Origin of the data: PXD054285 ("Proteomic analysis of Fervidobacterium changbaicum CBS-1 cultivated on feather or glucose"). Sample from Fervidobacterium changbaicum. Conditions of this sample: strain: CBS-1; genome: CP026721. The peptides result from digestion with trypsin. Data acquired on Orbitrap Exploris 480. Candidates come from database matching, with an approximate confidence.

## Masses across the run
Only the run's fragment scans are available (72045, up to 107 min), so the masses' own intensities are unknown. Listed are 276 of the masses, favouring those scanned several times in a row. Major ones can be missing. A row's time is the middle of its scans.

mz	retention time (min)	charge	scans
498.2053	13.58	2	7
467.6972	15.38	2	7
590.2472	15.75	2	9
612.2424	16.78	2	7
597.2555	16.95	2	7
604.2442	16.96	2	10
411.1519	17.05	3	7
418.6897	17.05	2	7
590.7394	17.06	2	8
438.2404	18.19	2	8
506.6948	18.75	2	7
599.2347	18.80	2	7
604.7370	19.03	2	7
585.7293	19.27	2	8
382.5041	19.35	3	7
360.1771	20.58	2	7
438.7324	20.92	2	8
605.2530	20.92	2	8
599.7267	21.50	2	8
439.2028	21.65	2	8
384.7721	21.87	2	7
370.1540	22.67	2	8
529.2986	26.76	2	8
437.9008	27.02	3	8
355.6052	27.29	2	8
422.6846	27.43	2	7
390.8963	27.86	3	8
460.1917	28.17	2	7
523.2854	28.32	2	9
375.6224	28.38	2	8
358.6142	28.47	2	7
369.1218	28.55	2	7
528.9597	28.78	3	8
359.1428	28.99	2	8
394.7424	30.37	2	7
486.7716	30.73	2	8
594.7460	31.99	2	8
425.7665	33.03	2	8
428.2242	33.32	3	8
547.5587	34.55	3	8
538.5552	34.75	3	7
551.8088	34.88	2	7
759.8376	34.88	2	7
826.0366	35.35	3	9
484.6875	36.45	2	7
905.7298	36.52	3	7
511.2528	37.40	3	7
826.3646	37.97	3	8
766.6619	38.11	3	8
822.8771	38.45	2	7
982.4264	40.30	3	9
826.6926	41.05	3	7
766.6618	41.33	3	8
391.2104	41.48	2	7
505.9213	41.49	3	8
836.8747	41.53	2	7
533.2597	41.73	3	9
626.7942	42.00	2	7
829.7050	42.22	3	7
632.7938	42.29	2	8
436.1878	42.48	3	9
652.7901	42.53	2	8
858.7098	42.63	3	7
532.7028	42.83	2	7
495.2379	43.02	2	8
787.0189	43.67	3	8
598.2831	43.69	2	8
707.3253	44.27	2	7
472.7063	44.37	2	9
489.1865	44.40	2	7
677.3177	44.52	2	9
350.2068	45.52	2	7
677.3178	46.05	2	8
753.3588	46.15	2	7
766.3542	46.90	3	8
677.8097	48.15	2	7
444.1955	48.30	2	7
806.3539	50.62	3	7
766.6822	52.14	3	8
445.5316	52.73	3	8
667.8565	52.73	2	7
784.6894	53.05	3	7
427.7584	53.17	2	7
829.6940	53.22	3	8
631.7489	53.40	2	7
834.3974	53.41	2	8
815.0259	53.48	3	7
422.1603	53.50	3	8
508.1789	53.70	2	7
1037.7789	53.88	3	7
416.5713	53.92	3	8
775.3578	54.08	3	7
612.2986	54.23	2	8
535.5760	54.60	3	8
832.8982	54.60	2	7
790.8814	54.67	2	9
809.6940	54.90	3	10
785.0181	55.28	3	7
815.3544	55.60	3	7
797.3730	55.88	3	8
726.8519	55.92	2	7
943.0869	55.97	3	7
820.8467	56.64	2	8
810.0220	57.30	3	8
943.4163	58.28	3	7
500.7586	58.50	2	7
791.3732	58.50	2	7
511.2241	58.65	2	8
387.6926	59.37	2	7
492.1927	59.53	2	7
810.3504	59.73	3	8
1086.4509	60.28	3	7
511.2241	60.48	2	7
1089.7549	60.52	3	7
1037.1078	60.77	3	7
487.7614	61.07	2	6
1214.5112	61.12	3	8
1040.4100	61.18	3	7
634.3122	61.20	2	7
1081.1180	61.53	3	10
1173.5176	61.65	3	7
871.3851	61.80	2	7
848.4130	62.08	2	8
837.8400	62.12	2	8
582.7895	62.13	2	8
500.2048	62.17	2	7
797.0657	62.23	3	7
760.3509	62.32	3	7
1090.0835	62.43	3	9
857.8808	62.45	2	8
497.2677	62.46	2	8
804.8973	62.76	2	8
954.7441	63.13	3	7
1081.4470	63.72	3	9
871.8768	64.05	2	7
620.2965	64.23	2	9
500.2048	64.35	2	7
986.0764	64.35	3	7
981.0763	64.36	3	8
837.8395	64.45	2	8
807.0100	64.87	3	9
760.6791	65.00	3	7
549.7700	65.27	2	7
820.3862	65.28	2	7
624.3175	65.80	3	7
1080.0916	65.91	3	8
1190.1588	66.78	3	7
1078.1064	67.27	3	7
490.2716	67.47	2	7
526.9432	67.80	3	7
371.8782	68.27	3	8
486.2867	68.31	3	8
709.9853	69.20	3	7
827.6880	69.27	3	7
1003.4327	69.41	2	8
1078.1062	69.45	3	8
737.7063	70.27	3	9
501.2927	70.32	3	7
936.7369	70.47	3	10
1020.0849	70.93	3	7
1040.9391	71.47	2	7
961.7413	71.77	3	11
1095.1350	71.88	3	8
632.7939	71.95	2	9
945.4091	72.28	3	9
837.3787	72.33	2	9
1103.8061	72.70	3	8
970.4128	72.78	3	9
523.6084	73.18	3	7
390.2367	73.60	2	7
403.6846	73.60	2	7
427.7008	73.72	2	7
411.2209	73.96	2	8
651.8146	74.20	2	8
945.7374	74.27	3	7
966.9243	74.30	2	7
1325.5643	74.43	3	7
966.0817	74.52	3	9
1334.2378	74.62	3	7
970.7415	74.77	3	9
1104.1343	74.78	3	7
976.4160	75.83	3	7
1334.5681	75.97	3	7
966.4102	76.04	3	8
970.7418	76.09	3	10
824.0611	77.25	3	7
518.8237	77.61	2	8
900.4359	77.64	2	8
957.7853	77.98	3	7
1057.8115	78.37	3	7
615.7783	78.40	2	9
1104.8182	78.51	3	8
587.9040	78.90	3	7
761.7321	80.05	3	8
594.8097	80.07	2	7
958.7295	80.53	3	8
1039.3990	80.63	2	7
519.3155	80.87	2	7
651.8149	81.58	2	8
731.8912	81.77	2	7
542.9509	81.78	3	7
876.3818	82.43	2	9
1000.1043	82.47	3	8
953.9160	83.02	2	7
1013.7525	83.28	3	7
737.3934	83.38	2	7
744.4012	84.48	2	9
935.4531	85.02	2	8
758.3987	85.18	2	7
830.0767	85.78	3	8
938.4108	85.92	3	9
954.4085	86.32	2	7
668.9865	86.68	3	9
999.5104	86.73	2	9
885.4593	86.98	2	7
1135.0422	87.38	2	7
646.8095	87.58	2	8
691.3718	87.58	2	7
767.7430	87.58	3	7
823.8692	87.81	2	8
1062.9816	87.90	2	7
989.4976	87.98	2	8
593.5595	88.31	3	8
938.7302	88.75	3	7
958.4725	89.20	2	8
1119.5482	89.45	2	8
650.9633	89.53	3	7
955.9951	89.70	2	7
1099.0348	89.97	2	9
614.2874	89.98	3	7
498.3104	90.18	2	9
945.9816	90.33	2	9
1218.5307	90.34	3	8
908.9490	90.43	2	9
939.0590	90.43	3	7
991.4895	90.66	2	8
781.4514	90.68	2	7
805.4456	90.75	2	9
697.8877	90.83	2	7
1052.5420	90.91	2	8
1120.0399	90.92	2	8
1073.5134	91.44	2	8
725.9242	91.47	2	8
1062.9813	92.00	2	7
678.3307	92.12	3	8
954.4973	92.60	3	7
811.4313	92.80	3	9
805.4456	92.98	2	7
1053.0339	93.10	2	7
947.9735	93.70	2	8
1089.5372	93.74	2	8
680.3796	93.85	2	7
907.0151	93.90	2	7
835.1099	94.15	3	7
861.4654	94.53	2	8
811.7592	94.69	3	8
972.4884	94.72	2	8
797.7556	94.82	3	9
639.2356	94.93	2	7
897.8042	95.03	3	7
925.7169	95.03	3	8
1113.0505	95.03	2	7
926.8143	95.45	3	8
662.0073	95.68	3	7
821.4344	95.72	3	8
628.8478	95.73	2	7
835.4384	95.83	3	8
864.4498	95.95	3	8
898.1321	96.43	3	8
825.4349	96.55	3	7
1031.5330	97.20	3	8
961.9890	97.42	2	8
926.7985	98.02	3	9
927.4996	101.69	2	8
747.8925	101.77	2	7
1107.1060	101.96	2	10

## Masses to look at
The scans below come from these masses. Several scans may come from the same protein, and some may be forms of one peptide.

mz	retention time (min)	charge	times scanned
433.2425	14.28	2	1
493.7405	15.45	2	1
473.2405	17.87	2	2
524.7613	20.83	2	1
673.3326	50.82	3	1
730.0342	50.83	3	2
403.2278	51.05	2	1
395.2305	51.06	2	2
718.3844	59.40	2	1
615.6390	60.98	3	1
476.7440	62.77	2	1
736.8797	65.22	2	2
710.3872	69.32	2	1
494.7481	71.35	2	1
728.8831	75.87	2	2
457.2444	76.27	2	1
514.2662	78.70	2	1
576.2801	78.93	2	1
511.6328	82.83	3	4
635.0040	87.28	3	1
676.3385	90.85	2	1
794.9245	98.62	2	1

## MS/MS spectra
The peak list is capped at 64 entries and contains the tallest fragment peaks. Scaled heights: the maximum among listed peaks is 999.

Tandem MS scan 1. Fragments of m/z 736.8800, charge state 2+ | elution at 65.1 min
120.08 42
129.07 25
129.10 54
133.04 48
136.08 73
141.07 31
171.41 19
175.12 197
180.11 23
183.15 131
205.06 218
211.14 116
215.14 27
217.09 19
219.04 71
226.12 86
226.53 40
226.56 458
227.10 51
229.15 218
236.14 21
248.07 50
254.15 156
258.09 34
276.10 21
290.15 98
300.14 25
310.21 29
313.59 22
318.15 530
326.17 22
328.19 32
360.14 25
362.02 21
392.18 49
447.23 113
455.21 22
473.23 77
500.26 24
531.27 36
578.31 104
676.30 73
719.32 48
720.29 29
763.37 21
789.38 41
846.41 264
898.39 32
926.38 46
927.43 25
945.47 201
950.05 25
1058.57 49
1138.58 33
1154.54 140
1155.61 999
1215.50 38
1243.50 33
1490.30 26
Matches:
1. M[Oxidation]GIPLVGINDSGGAR	99%
From: Methylmalonyl-CoA carboxyltransferase (CBS1_05640, A0AAE5XBQ1)
Peak labels:
129.07 internal GA
141.07 b2-CH4SO
175.12 y1
183.15 internal IP-CO
205.06 b2
211.14 internal IP
254.15 b3-CH4SO
290.15 a3
300.14 b3-H2O
310.21 internal PLV
318.15 b3
447.23 y5
578.31 y12++
676.30 y7
789.38 y8
846.41 y9
945.47 y10
1058.57 y11
1138.58 y12-NH3
1155.61 y12

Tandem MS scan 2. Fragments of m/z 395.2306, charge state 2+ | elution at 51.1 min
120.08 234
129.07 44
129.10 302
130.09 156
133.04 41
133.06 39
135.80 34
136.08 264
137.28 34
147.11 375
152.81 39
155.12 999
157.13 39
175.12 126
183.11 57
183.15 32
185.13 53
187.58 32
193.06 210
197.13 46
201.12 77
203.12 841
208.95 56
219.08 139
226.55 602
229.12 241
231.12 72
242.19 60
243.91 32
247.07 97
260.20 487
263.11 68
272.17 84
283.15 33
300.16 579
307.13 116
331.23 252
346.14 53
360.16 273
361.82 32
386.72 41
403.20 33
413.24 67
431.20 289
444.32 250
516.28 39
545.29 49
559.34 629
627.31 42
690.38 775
Matches:
1. VMDLALK	99%
From: Methylmalonyl-CoA carboxyltransferase (CBS1_05640, A0AAE5XBQ1)
Peak labels:
129.10 y1-H2O
130.09 y1-NH3
147.11 y1
157.13 internal LA-CO
185.13 internal LA
201.12 internal DL-CO
203.12 a2
219.08 internal MD-CO
229.12 internal DL
231.12 b2
242.19 y2-H2O
247.07 internal MD
260.20 y2
300.16 internal DLA
331.23 y3
346.14 b3
360.16 internal MDL
386.72 prec-NH3++
413.24 internal DLAL
431.20 internal MDLA
444.32 y4
559.34 y5
690.38 y6

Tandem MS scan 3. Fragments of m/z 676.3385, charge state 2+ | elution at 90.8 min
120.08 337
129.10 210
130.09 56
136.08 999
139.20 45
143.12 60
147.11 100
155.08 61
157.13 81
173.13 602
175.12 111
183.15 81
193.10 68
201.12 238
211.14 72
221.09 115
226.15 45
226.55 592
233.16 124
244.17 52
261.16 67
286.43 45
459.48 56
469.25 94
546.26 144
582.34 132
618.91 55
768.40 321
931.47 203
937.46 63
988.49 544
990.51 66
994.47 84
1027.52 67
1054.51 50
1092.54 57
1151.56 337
Matches:
1. SLYGYGEIFFR	99%
From: Methylmalonyl-CoA carboxyltransferase (CBS1_05640, A0AAE5XBQ1)
Peak labels:
120.08 imm. F
136.08 imm. Y
173.13 a2
175.12 y1
193.10 internal YG-CO
201.12 b2
221.09 internal YG
233.16 internal IF-CO
261.16 internal IF
469.25 y3
582.34 y4
768.40 y6
931.47 y7
988.49 y8
1151.56 y9

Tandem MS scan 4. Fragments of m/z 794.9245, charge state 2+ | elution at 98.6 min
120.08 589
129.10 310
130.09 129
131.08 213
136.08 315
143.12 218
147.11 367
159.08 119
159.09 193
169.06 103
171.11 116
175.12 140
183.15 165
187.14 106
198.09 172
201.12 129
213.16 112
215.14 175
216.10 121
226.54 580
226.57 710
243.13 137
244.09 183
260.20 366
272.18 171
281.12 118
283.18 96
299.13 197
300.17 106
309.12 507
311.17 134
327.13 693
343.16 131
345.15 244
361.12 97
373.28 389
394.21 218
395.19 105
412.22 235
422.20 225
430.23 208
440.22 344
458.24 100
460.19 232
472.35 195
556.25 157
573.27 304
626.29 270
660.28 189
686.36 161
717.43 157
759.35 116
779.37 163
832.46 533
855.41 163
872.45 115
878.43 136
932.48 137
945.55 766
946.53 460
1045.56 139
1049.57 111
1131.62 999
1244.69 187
Matches:
1. EGGTLWIDNMVILK	99%
From: Spermidine/putrescine ABC transporter substrate-binding protein (CBS1_06005, A0AAE5XCF3)
Peak labels:
129.10 y1-H2O
130.09 y1-NH3
147.11 y1
159.08 a2
159.09 imm. W
169.06 b2-H2O
187.14 internal TL-CO
213.16 internal VI
215.14 internal TL
216.10 a3
244.09 b3
260.20 y2
272.18 internal LW-CO
300.17 internal LW
327.13 b4-H2O
343.16 internal IDN
345.15 b4
361.12 internal DNM
373.28 y3
440.22 b5-H2O
458.24 internal GTLW
460.19 internal DNMV
472.35 y4
626.29 b6-H2O
717.43 y6
832.46 y7
945.55 y8
1131.62 y9
1244.69 y10

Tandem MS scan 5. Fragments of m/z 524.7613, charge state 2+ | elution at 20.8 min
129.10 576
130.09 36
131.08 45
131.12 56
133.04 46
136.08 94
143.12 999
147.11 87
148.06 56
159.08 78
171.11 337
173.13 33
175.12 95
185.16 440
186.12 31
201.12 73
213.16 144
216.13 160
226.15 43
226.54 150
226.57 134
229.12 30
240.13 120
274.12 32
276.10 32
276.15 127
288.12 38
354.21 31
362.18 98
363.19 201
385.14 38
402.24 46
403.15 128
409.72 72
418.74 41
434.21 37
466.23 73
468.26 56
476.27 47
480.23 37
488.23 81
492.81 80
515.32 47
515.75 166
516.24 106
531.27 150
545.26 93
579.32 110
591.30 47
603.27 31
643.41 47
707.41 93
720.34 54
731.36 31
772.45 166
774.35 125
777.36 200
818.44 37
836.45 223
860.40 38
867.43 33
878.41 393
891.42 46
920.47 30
Matches:
1. AVTGEDISKE	99%
From: Methylmalonyl-CoA carboxyltransferase (CBS1_05640, A0AAE5XBQ1)
Peak labels:
143.12 a2
148.06 y1
171.11 b2
276.15 y2
288.12 internal TGE
363.19 y3
403.15 internal TGED
476.27 y4
516.24 prec-NH3++
591.30 y5
720.34 y6
777.36 y7
860.40 y8-H2O
878.41 y8

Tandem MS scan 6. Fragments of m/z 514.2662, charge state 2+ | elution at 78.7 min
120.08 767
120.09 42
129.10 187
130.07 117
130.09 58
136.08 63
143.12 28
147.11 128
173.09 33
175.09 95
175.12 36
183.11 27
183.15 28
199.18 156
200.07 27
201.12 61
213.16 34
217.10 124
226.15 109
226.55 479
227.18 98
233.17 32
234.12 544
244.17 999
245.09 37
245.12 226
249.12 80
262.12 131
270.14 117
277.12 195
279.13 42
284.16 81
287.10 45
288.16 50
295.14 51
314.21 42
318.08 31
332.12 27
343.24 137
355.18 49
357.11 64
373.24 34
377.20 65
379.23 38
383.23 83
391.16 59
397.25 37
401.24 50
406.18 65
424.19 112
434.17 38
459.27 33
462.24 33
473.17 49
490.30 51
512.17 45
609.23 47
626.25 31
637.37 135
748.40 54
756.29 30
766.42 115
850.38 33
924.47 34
Matches:
1. NFEFFVPK	99%
From: Spermidine/putrescine ABC transporter substrate-binding protein (CBS1_06005, A0AAE5XCF3)
Peak labels:
120.08 imm. F
129.10 y1-H2O
130.09 y1-NH3
147.11 y1
226.15 y2-H2O
234.12 a2
244.17 y2
249.12 internal FE-CO
262.12 b2
277.12 internal FE
295.14 internal FF
343.24 y3
391.16 b3
406.18 internal FEF-H2O
424.19 internal FEF
490.30 y4
637.37 y5
748.40 y6-H2O
766.42 y6

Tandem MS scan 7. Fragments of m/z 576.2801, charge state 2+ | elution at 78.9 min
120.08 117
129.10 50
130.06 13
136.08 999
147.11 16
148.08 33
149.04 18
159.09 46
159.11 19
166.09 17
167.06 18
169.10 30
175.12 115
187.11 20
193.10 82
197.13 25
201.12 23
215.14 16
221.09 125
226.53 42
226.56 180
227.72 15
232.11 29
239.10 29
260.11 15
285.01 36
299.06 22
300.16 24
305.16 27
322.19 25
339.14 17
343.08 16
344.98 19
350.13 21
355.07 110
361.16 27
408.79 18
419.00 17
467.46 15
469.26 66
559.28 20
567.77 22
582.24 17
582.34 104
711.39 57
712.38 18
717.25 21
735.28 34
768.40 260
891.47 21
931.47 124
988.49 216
Against scan 3, this peptide measures about 200.12 Da lighter. Recurring here: that scan's y1, y3, y4, y6, y7 and y8.
Matches:
1. YGYGEIFFR	99%
From: Methylmalonyl-CoA carboxyltransferase (CBS1_05640, A0AAE5XBQ1)
Peak labels:
120.08 imm. F
136.08 imm. Y
175.12 y1
193.10 a2
221.09 b2
300.16 internal GEI
305.16 y2-NH3
322.19 y2
469.26 y3
567.77 prec-NH3++
582.34 y4
711.39 y5
768.40 y6
931.47 y7
988.49 y8

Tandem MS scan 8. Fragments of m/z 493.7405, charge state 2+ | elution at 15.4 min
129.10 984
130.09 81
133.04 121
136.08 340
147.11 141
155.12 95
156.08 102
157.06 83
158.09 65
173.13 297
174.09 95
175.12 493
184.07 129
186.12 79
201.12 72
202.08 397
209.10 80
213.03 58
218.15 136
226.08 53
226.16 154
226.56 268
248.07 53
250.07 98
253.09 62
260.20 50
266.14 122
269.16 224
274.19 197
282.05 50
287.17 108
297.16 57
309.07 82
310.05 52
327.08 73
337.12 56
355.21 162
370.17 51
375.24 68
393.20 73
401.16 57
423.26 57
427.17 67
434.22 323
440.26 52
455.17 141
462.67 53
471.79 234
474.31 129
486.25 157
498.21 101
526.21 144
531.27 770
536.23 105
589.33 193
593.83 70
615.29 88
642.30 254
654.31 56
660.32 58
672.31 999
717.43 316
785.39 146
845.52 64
Matches:
1. GGSLGEMHAK	99%
From: Methylmalonyl-CoA carboxyltransferase (CBS1_05640, A0AAE5XBQ1)
Peak labels:
129.10 y1-H2O
130.09 y1-NH3
147.11 y1
174.09 a3
184.07 b3-H2O
201.12 y2-NH3
202.08 b3
218.15 y2
297.16 b4-H2O
355.21 y3
393.20 y7++
455.17 internal GEMH
486.25 y4
615.29 y5
654.31 y6-H2O
672.31 y6
785.39 y7

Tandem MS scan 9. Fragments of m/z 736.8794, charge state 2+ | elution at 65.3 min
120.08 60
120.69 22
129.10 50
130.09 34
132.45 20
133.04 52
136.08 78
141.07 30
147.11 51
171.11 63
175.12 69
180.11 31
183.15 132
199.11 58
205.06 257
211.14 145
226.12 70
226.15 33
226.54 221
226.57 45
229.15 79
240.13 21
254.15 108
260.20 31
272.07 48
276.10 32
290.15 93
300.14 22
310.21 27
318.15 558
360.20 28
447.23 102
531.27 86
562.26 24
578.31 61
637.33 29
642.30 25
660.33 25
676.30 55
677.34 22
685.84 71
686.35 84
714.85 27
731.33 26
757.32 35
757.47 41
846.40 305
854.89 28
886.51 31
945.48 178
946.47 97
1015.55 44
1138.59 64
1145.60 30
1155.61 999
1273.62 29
The same precursor as scan 1 and at about the same time. The peaks in common include that scan's b3, y1, y5, y7, y9, y10, y12 and y12++.
Matches:
1. M[Oxidation]GIPLVGINDSGGAR	99%
From: Methylmalonyl-CoA carboxyltransferase (CBS1_05640, A0AAE5XBQ1)
Peak labels:
141.07 b2-CH4SO
171.11 internal GI
175.12 y1
183.15 internal IP-CO
205.06 b2
211.14 internal IP
254.15 b3-CH4SO
290.15 a3
300.14 b3-H2O
318.15 b3
360.20 y4
447.23 y5
562.26 y6
578.31 y12++
676.30 y7
846.40 y9
945.48 y10
1138.59 y12-NH3
1155.61 y12

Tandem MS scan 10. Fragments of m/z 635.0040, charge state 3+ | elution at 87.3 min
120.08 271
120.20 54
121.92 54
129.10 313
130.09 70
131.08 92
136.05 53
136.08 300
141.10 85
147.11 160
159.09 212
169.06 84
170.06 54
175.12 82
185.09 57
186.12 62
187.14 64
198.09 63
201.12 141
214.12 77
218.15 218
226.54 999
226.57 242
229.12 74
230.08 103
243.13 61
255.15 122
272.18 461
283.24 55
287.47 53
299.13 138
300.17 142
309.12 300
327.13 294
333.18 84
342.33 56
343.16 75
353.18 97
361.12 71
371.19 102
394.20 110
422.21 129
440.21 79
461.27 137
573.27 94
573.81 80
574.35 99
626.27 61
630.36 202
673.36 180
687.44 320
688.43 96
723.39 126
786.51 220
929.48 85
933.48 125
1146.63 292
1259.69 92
Against scan 4, the neutral mass is about 314.16 Da heavier. Recurring here: that scan's y1. Shifted by that mass: scan 4's y2 to 574.35 (y5 here), y3 to 687.44 (y6 here), y4 to 786.51 (y7 here), y7 to 1146.63 (y10 here), y8 to 1259.69 (y11 here).
Matches:
1. EGGTLWIDNMVILKDAK	99%
From: Spermidine/putrescine ABC transporter substrate-binding protein (CBS1_06005, A0AAE5XCF3)
Peak labels:
129.10 y1-H2O
130.09 y1-NH3
147.11 y1
159.09 imm. W
169.06 b2-H2O
201.12 y2-NH3
218.15 y2
327.13 b4-H2O
333.18 y3
343.16 internal IDN
361.12 internal DNM
440.21 b5-H2O
461.27 y4
573.81 y10++
574.35 y5
630.36 y11++
687.44 y6
723.39 y12++
786.51 y7
1146.63 y10
1259.69 y11

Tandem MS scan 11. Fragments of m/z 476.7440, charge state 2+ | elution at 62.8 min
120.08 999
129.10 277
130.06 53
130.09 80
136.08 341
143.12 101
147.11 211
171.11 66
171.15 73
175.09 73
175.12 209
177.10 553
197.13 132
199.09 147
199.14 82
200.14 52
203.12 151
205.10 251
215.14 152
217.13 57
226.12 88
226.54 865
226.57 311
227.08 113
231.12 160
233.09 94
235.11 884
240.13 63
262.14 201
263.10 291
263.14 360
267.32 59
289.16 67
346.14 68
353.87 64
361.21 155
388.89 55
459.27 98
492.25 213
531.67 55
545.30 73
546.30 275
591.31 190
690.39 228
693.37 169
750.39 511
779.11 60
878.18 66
Matches:
1. DFVVMVDK	99%
From: Methylmalonyl-CoA carboxyltransferase (CBS1_05640, A0AAE5XBQ1)
Peak labels:
120.08 imm. F
129.10 y1-H2O
130.09 y1-NH3
147.11 y1
235.11 a2
262.14 y2
263.10 b2
346.14 internal MVD
361.21 y3
492.25 y4
591.31 y5
690.39 y6

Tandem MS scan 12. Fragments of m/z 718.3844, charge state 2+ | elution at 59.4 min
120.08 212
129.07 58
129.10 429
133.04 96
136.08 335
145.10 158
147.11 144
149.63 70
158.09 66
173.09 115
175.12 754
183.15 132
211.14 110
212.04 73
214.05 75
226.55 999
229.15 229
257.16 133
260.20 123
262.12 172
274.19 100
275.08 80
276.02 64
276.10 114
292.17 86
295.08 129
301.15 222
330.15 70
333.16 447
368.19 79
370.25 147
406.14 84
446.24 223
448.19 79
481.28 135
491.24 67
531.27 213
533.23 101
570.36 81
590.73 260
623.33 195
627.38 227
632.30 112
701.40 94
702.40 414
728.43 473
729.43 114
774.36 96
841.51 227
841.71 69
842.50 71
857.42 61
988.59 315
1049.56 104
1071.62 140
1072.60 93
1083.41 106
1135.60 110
Matches:
1. TAQM[Oxidation]FITGPNVIK	99%
From: Methylmalonyl-CoA carboxyltransferase (CBS1_05640, A0AAE5XBQ1)
Peak labels:
120.08 imm. F
129.10 y1-H2O
145.10 a2
147.11 y1
173.09 b2
260.20 y2
301.15 b3
448.19 b4
570.36 y5
623.33 y11-H2O++
627.38 y6
728.43 y7
841.51 y8
988.59 y9
1071.62 y10-CH4SO
1135.60 y10

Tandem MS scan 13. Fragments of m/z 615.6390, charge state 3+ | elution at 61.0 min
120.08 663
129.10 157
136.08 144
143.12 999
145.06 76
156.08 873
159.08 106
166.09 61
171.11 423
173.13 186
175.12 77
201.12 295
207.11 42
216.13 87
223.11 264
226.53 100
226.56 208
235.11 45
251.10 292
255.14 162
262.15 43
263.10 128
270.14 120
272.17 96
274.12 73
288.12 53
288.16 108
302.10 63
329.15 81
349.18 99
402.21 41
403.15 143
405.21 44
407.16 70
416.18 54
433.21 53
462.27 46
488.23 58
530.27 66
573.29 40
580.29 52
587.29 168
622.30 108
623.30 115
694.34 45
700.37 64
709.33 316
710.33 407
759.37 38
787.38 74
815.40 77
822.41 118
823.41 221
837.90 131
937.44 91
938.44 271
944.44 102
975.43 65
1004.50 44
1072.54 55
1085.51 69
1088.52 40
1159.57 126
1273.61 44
Relative to scan 5, this peptide measures about 796.39 Da heavier. Recurring here: scan 5's b2. Shifted by that mass: that scan's y1 to 944.44 (y9 here), y2 to 1072.54 (y10 here), y3 to 1159.57 (y11 here).
Matches:
1. AVTGEDISKEDLGGAFVH	99%
From: Methylmalonyl-CoA carboxyltransferase (CBS1_05640, A0AAE5XBQ1)
Peak labels:
120.08 imm. F
143.12 a2
156.08 y1
159.08 internal TG
171.11 b2
173.13 internal VT-CO
201.12 internal VT
216.13 internal SK
255.14 y2
288.12 internal TGE
302.10 internal GED
402.21 y3
403.15 internal TGED
530.27 y5
580.29 y11++
587.29 y6
694.34 y13++
700.37 y7
787.38 y15++
815.40 y8
837.90 y16++
944.44 y9
1072.54 y10
1159.57 y11

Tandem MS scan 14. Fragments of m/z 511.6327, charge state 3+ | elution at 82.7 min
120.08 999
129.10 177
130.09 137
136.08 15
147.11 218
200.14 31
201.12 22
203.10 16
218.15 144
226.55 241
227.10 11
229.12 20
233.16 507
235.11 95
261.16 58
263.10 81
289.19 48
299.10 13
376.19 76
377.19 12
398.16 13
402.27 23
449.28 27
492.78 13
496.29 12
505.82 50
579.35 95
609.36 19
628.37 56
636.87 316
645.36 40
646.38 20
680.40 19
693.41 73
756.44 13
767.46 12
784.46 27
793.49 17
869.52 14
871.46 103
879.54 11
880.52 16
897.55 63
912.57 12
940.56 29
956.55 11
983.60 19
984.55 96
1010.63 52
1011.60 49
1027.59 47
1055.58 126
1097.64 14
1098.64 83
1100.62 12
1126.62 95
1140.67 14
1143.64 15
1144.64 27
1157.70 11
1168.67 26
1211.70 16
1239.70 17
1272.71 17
Matches:
1. FIDFILRPEIAAK	99%
From: Spermidine/putrescine ABC transporter substrate-binding protein (CBS1_06005, A0AAE5XCF3)
Peak labels:
120.08 imm. F
129.10 y1-H2O
130.09 y1-NH3
147.11 y1
200.14 y2-H2O
201.12 y2-NH3
218.15 y2
227.10 internal PE
229.12 internal ID
233.16 a2
235.11 internal DF-CO
261.16 b2
263.10 internal DF
289.19 y3
376.19 b3
402.27 y4
449.28 y8++
492.78 b8-H2O++
496.29 internal LRPE
505.82 y9++
579.35 y10++
628.37 y6
636.87 y11++
693.41 y12++
784.46 y7
879.54 y8-H2O
880.52 y8-NH3
897.55 y8
1010.63 y9
1140.67 y10-NH3
1157.70 y10

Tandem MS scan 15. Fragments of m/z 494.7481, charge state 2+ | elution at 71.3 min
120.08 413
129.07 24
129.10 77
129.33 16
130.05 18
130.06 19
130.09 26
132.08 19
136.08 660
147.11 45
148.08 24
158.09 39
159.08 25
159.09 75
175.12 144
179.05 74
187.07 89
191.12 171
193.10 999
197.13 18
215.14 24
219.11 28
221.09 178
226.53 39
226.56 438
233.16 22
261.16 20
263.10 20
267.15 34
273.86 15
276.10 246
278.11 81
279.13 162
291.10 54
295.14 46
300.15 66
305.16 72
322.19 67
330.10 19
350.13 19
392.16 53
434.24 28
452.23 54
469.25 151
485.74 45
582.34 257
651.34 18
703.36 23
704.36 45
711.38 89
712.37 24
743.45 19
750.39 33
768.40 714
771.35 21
Compared with scan 7, this peptide measures about 163.06 Da lighter. Recurring here: scan 7's y1, y2, y3, y4, y5 and y6.
Matches:
1. GYGEIFFR	99%
From: Methylmalonyl-CoA carboxyltransferase (CBS1_05640, A0AAE5XBQ1)
Peak labels:
120.08 imm. F
136.08 imm. Y
158.09 y1-NH3
159.08 internal GE-CO
175.12 y1
187.07 internal GE
193.10 a2
221.09 b2
233.16 internal IF-CO
261.16 internal IF
267.15 internal FF-CO
278.11 b3
295.14 internal FF
300.15 internal GEI
305.16 y2-NH3
322.19 y2
350.13 internal YGE
452.23 y3-NH3
469.25 y3
485.74 prec-H2O++
582.34 y4
711.38 y5
750.39 y6-H2O
768.40 y6

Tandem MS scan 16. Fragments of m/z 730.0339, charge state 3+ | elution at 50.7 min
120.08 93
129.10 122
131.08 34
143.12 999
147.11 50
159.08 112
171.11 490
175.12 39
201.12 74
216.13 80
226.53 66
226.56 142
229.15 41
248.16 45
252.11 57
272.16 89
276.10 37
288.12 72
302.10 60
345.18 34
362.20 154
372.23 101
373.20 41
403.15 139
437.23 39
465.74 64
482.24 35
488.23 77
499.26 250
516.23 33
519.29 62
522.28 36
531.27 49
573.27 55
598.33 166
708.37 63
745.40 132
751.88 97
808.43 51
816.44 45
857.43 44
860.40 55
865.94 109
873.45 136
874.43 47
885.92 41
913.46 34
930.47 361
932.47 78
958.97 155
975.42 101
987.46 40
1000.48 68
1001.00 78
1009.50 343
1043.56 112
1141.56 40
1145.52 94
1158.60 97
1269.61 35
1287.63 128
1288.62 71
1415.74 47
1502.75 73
Against scan 13, the neutral mass is about 343.18 Da heavier. The peaks in common include that scan's b2. Moved by the same mass: that scan's y1 to 499.26 (y4 here), y2 to 598.33 (y5 here), y3 to 745.40 (y6 here), y5 to 873.45 (y8 here), y6 to 930.47 (y9 here).
Matches:
1. AVTGEDISKEDLGGAFVHNTK	99%
From: Methylmalonyl-CoA carboxyltransferase (CBS1_05640, A0AAE5XBQ1)
Peak labels:
120.08 imm. F
129.10 y1-H2O
131.08 internal TG-CO
143.12 a2
147.11 y1
159.08 internal TG
171.11 b2
201.12 internal VT
216.13 internal SK
248.16 y2
252.11 internal HN
272.16 b3
288.12 internal TGE
302.10 internal GED
345.18 y3-NH3
362.20 y3
373.20 y6++
403.15 internal TGED
437.23 y8++
465.74 y9++
482.24 y4-NH3
499.26 y4
522.28 y10++
573.27 b11++
598.33 y5
708.37 y13++
745.40 y6
751.88 y14++
808.43 y15++
816.44 y7
857.43 y16-NH3++
865.94 y16++
873.45 y8
913.46 y9-NH3
930.47 y9
958.97 y18++
1000.48 y19-H2O++
1009.50 y19++
1043.56 y10
1141.56 y11-NH3
1145.52 b11
1158.60 y11
1269.61 y12-H2O
1287.63 y12
1415.74 y13
1502.75 y14

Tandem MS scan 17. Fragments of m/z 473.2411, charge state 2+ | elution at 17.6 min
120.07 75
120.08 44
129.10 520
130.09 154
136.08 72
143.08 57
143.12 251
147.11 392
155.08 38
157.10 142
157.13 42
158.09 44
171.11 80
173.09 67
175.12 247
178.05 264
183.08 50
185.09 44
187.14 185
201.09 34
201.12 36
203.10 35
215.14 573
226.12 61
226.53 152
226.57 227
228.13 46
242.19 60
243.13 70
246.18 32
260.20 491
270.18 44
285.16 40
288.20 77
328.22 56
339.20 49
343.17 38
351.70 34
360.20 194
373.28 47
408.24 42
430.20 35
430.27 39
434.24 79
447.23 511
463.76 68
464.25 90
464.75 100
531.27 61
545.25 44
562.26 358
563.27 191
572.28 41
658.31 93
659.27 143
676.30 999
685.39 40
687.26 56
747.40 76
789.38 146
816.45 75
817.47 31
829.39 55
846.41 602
Against scan 9, the neutral mass is about 527.28 Da lighter. Shared peaks include that scan's y1, y4, y5, y6, y7 and y9.
Matches:
1. VGINDSGGAR	99%
From: Methylmalonyl-CoA carboxyltransferase (CBS1_05640, A0AAE5XBQ1)
Peak labels:
129.10 a2
143.12 internal GI-CO
157.10 b2
158.09 y1-NH3
171.11 internal GI
175.12 y1
228.13 internal IN
242.19 a3
270.18 b3
285.16 internal GIN
360.20 y4
430.20 y5-NH3
447.23 y5
562.26 y6
659.27 y7-NH3
676.30 y7
789.38 y8
846.41 y9

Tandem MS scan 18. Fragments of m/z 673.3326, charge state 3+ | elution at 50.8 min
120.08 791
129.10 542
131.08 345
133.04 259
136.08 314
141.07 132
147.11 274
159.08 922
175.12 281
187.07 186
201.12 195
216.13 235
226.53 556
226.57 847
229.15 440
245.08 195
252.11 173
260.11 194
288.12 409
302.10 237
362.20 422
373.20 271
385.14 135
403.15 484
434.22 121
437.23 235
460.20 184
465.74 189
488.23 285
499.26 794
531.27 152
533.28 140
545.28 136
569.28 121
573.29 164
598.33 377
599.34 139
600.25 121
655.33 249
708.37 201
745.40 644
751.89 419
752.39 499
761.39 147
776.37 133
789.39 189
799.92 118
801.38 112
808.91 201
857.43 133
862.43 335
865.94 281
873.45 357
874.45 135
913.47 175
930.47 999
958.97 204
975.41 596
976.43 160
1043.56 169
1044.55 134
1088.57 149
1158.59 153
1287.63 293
Against scan 16, this peptide measures about 170.10 Da lighter. The peaks in common include scan 16's y9++, y10, y11, y12, y13++, y14++, y16++ and y18++. Moved by the same mass: that scan's b11 to 975.41 (b9 here).
Matches:
1. TGEDISKEDLGGAFVHNTK	99%
From: Methylmalonyl-CoA carboxyltransferase (CBS1_05640, A0AAE5XBQ1)
Peak labels:
120.08 imm. F
129.10 y1-H2O
131.08 a2
141.07 b2-H2O
147.11 y1
159.08 b2
187.07 internal GE
201.12 internal IS
216.13 internal SK
245.08 internal ED
252.11 internal HN
288.12 b3
302.10 internal GED
362.20 y3
373.20 y6++
385.14 b4-H2O
403.15 b4
437.23 y8++
460.20 internal SKED
465.74 y9++
499.26 y4
598.33 y5
708.37 y13++
745.40 y6
751.89 y14++
752.39 y14++ M+1
799.92 y15-NH3++
857.43 y16-NH3++
865.94 y16++
873.45 y8
913.47 y9-NH3
930.47 y9
958.97 y18++
975.41 b9
1043.56 y10
1158.59 y11
1287.63 y12

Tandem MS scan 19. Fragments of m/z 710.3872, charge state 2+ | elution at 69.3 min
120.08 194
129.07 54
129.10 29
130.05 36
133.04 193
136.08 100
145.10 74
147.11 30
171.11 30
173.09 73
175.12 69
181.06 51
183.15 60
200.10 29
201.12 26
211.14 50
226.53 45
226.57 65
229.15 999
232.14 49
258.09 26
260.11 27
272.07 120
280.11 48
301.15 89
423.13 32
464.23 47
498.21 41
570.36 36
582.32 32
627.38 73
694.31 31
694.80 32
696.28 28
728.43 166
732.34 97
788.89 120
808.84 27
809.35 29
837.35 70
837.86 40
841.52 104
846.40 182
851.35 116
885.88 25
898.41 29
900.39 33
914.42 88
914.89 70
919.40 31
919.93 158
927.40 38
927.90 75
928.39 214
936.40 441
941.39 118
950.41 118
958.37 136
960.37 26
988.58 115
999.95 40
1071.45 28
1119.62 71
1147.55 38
Against scan 12, this peptide measures about 15.99 Da lighter. Recurring here: scan 12's b2, b3, y1, y5, y6, y7, y8 and y9. Shifted by that mass: scan 12's y10 to 1119.62.
Matches:
1. TAQMFITGPNVIK	99%
From: Methylmalonyl-CoA carboxyltransferase (CBS1_05640, A0AAE5XBQ1)
Peak labels:
120.08 imm. F
129.10 y1-H2O
145.10 a2
147.11 y1
173.09 b2
301.15 b3
570.36 y5
627.38 y6
728.43 y7
841.52 y8
988.58 y9
1119.62 y10

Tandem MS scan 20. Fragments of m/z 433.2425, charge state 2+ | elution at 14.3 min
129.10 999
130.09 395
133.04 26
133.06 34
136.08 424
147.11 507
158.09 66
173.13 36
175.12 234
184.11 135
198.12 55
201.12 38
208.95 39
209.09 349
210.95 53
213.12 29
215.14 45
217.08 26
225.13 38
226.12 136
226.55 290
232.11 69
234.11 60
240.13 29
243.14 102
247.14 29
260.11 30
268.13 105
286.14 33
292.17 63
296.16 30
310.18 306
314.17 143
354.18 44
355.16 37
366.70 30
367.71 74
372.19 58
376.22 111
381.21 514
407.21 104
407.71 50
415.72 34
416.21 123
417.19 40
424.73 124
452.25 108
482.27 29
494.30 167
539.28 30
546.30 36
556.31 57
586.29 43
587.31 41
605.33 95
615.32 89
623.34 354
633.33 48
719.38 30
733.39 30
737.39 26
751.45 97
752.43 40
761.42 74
Matches:
1. NKELAYK	99%
From: Spermidine/putrescine ABC transporter substrate-binding protein (CBS1_06005, A0AAE5XCF3)
Peak labels:
129.10 y1-H2O
130.09 y1-NH3
136.08 imm. Y
147.11 y1
225.13 b2-H2O
226.12 b2-NH3
243.14 b2
292.17 y2-H2O
296.16 internal ELA-H2O
310.18 y2
314.17 internal ELA
354.18 b3-H2O
355.16 b3-NH3
367.71 y6-NH3++
372.19 b3
376.22 y6++
381.21 y3
424.73 prec-NH3++
494.30 y4
539.28 b5-NH3
556.31 b5
605.33 y5-H2O
623.34 y5
719.38 b6

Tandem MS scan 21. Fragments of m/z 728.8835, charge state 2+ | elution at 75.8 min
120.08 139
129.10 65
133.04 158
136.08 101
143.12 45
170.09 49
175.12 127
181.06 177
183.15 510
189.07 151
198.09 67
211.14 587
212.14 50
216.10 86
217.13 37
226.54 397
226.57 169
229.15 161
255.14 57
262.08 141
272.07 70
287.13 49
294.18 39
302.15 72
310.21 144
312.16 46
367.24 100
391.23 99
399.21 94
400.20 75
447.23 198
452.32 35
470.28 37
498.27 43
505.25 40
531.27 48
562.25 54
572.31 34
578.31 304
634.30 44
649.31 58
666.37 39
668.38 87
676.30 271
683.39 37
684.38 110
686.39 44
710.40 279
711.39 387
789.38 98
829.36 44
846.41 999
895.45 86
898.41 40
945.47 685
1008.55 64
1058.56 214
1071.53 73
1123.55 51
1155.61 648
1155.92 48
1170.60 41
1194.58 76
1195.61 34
Compared with scan 9, the neutral mass is about 15.99 Da lighter. Recurring here: scan 9's y1, y5, y6, y7, y9, y10, y12 and y12++. Shifted by that mass: scan 9's b2 to 189.07, b3 to 302.15.
Matches:
1. MGIPLVGINDSGGAR	99%
From: Methylmalonyl-CoA carboxyltransferase (CBS1_05640, A0AAE5XBQ1)
Peak labels:
175.12 y1
183.15 internal IP-CO
189.07 b2
211.14 internal IP
212.14 internal IP M+1
302.15 b3
310.21 internal PLV
367.24 internal PLVG
399.21 b4
447.23 y5
562.25 y6
578.31 y12++
668.38 b7
676.30 y7
789.38 y8
846.41 y9
945.47 y10
1058.56 y11
1155.61 y12
1194.58 b13-NH3

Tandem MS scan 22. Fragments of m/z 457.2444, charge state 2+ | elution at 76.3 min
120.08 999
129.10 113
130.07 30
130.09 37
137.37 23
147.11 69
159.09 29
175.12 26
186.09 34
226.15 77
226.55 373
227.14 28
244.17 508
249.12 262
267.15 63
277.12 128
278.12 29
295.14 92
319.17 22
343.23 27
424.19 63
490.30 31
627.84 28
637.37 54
Relative to scan 6, the neutral mass is about 114.04 Da lighter. Shared peaks include scan 6's y1, y2, y3, y4 and y5. Shifted by that mass: scan 6's b3 to 277.12 (b2 here).
Matches:
1. FEFFVPK	99%
From: Spermidine/putrescine ABC transporter substrate-binding protein (CBS1_06005, A0AAE5XCF3)
Peak labels:
120.08 imm. F
129.10 y1-H2O
130.09 y1-NH3
147.11 y1
226.15 y2-H2O
227.14 y2-NH3
244.17 y2
249.12 a2
267.15 internal FF-CO
277.12 b2
295.14 internal FF
343.23 y3
424.19 b3
490.30 y4
637.37 y5

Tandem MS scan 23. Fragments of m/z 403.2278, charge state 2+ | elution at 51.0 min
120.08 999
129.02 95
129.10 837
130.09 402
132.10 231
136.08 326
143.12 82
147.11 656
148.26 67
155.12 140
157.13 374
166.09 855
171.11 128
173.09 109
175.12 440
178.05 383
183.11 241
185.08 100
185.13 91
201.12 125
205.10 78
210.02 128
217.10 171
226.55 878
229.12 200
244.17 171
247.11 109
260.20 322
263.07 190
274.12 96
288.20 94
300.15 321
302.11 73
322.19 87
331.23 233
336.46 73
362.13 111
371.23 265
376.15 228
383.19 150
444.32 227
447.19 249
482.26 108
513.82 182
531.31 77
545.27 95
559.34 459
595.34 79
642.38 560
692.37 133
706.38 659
Relative to scan 2, this peptide measures about 15.99 Da heavier. Shared peaks include that scan's y1, y2, y3, y4 and y5. Moved by the same mass: scan 2's b2 to 247.11, b3 to 362.13, y6 to 706.38.
Matches:
1. VM[Oxidation]DLALK	99%
From: Methylmalonyl-CoA carboxyltransferase (CBS1_05640, A0AAE5XBQ1)
Peak labels:
129.10 y1-H2O
130.09 y1-NH3
147.11 y1
183.11 b2-CH4SO
247.11 b2
260.20 y2
300.15 internal DLA
331.23 y3
362.13 b3
371.23 prec-CH4SO++
376.15 internal M[Oxidation]DL
444.32 y4
447.19 internal M[Oxidation]DLA
482.26 b5-CH4SO
559.34 y5
595.34 b6-CH4SO
642.38 y6-CH4SO
706.38 y6

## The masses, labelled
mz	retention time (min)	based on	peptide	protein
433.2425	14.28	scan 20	NKELAYK	Spermidine/putrescine ABC transporter substrate-binding protein (A0AAE5XCF3)
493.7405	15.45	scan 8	GGSLGEMHAK	Methylmalonyl-CoA carboxyltransferase (A0AAE5XBQ1)
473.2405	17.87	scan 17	VGINDSGGAR	Methylmalonyl-CoA carboxyltransferase (A0AAE5XBQ1)
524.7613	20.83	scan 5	AVTGEDISKE	Methylmalonyl-CoA carboxyltransferase (A0AAE5XBQ1)
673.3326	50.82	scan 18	TGEDISKEDLGGAFVHNTK	Methylmalonyl-CoA carboxyltransferase (A0AAE5XBQ1)
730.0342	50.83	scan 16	AVTGEDISKEDLGGAFVHNTK	Methylmalonyl-CoA carboxyltransferase (A0AAE5XBQ1)
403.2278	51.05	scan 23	VM[Oxidation]DLALK	Methylmalonyl-CoA carboxyltransferase (A0AAE5XBQ1)
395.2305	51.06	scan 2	VMDLALK	Methylmalonyl-CoA carboxyltransferase (A0AAE5XBQ1)
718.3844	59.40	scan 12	TAQM[Oxidation]FITGPNVIK	Methylmalonyl-CoA carboxyltransferase (A0AAE5XBQ1)
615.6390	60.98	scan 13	AVTGEDISKEDLGGAFVH	Methylmalonyl-CoA carboxyltransferase (A0AAE5XBQ1)
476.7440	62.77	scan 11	DFVVMVDK	Methylmalonyl-CoA carboxyltransferase (A0AAE5XBQ1)
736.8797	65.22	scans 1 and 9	M[Oxidation]GIPLVGINDSGGAR	Methylmalonyl-CoA carboxyltransferase (A0AAE5XBQ1)
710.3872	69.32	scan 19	TAQMFITGPNVIK	Methylmalonyl-CoA carboxyltransferase (A0AAE5XBQ1)
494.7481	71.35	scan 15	GYGEIFFR	Methylmalonyl-CoA carboxyltransferase (A0AAE5XBQ1)
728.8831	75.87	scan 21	MGIPLVGINDSGGAR	Methylmalonyl-CoA carboxyltransferase (A0AAE5XBQ1)
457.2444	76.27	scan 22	FEFFVPK	Spermidine/putrescine ABC transporter substrate-binding protein (A0AAE5XCF3)
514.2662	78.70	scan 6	NFEFFVPK	Spermidine/putrescine ABC transporter substrate-binding protein (A0AAE5XCF3)
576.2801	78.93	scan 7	YGYGEIFFR	Methylmalonyl-CoA carboxyltransferase (A0AAE5XBQ1)
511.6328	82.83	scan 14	FIDFILRPEIAAK	Spermidine/putrescine ABC transporter substrate-binding protein (A0AAE5XCF3)
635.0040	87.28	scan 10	EGGTLWIDNMVILKDAK	Spermidine/putrescine ABC transporter substrate-binding protein (A0AAE5XCF3)
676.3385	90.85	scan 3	SLYGYGEIFFR	Methylmalonyl-CoA carboxyltransferase (A0AAE5XBQ1)
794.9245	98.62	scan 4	EGGTLWIDNMVILK	Spermidine/putrescine ABC transporter substrate-binding protein (A0AAE5XCF3)

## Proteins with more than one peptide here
- Scans 1, 2, 3, 5, 7, 8, 9, 11, 12, 13, 15, 16, 17, 18, 19, 21 and 23: 13 peptides of Methylmalonyl-CoA carboxyltransferase (CBS1_05640, A0AAE5XBQ1). These scans cover residues 99-108, 113-134, 141-151 and 181-222 of its 514 residues.
- Scans 4, 6, 10, 14, 20 and 22: 6 peptides of Spermidine/putrescine ABC transporter substrate-binding protein (CBS1_06005, A0AAE5XCF3). These scans cover residues 233-277 of its 331 residues.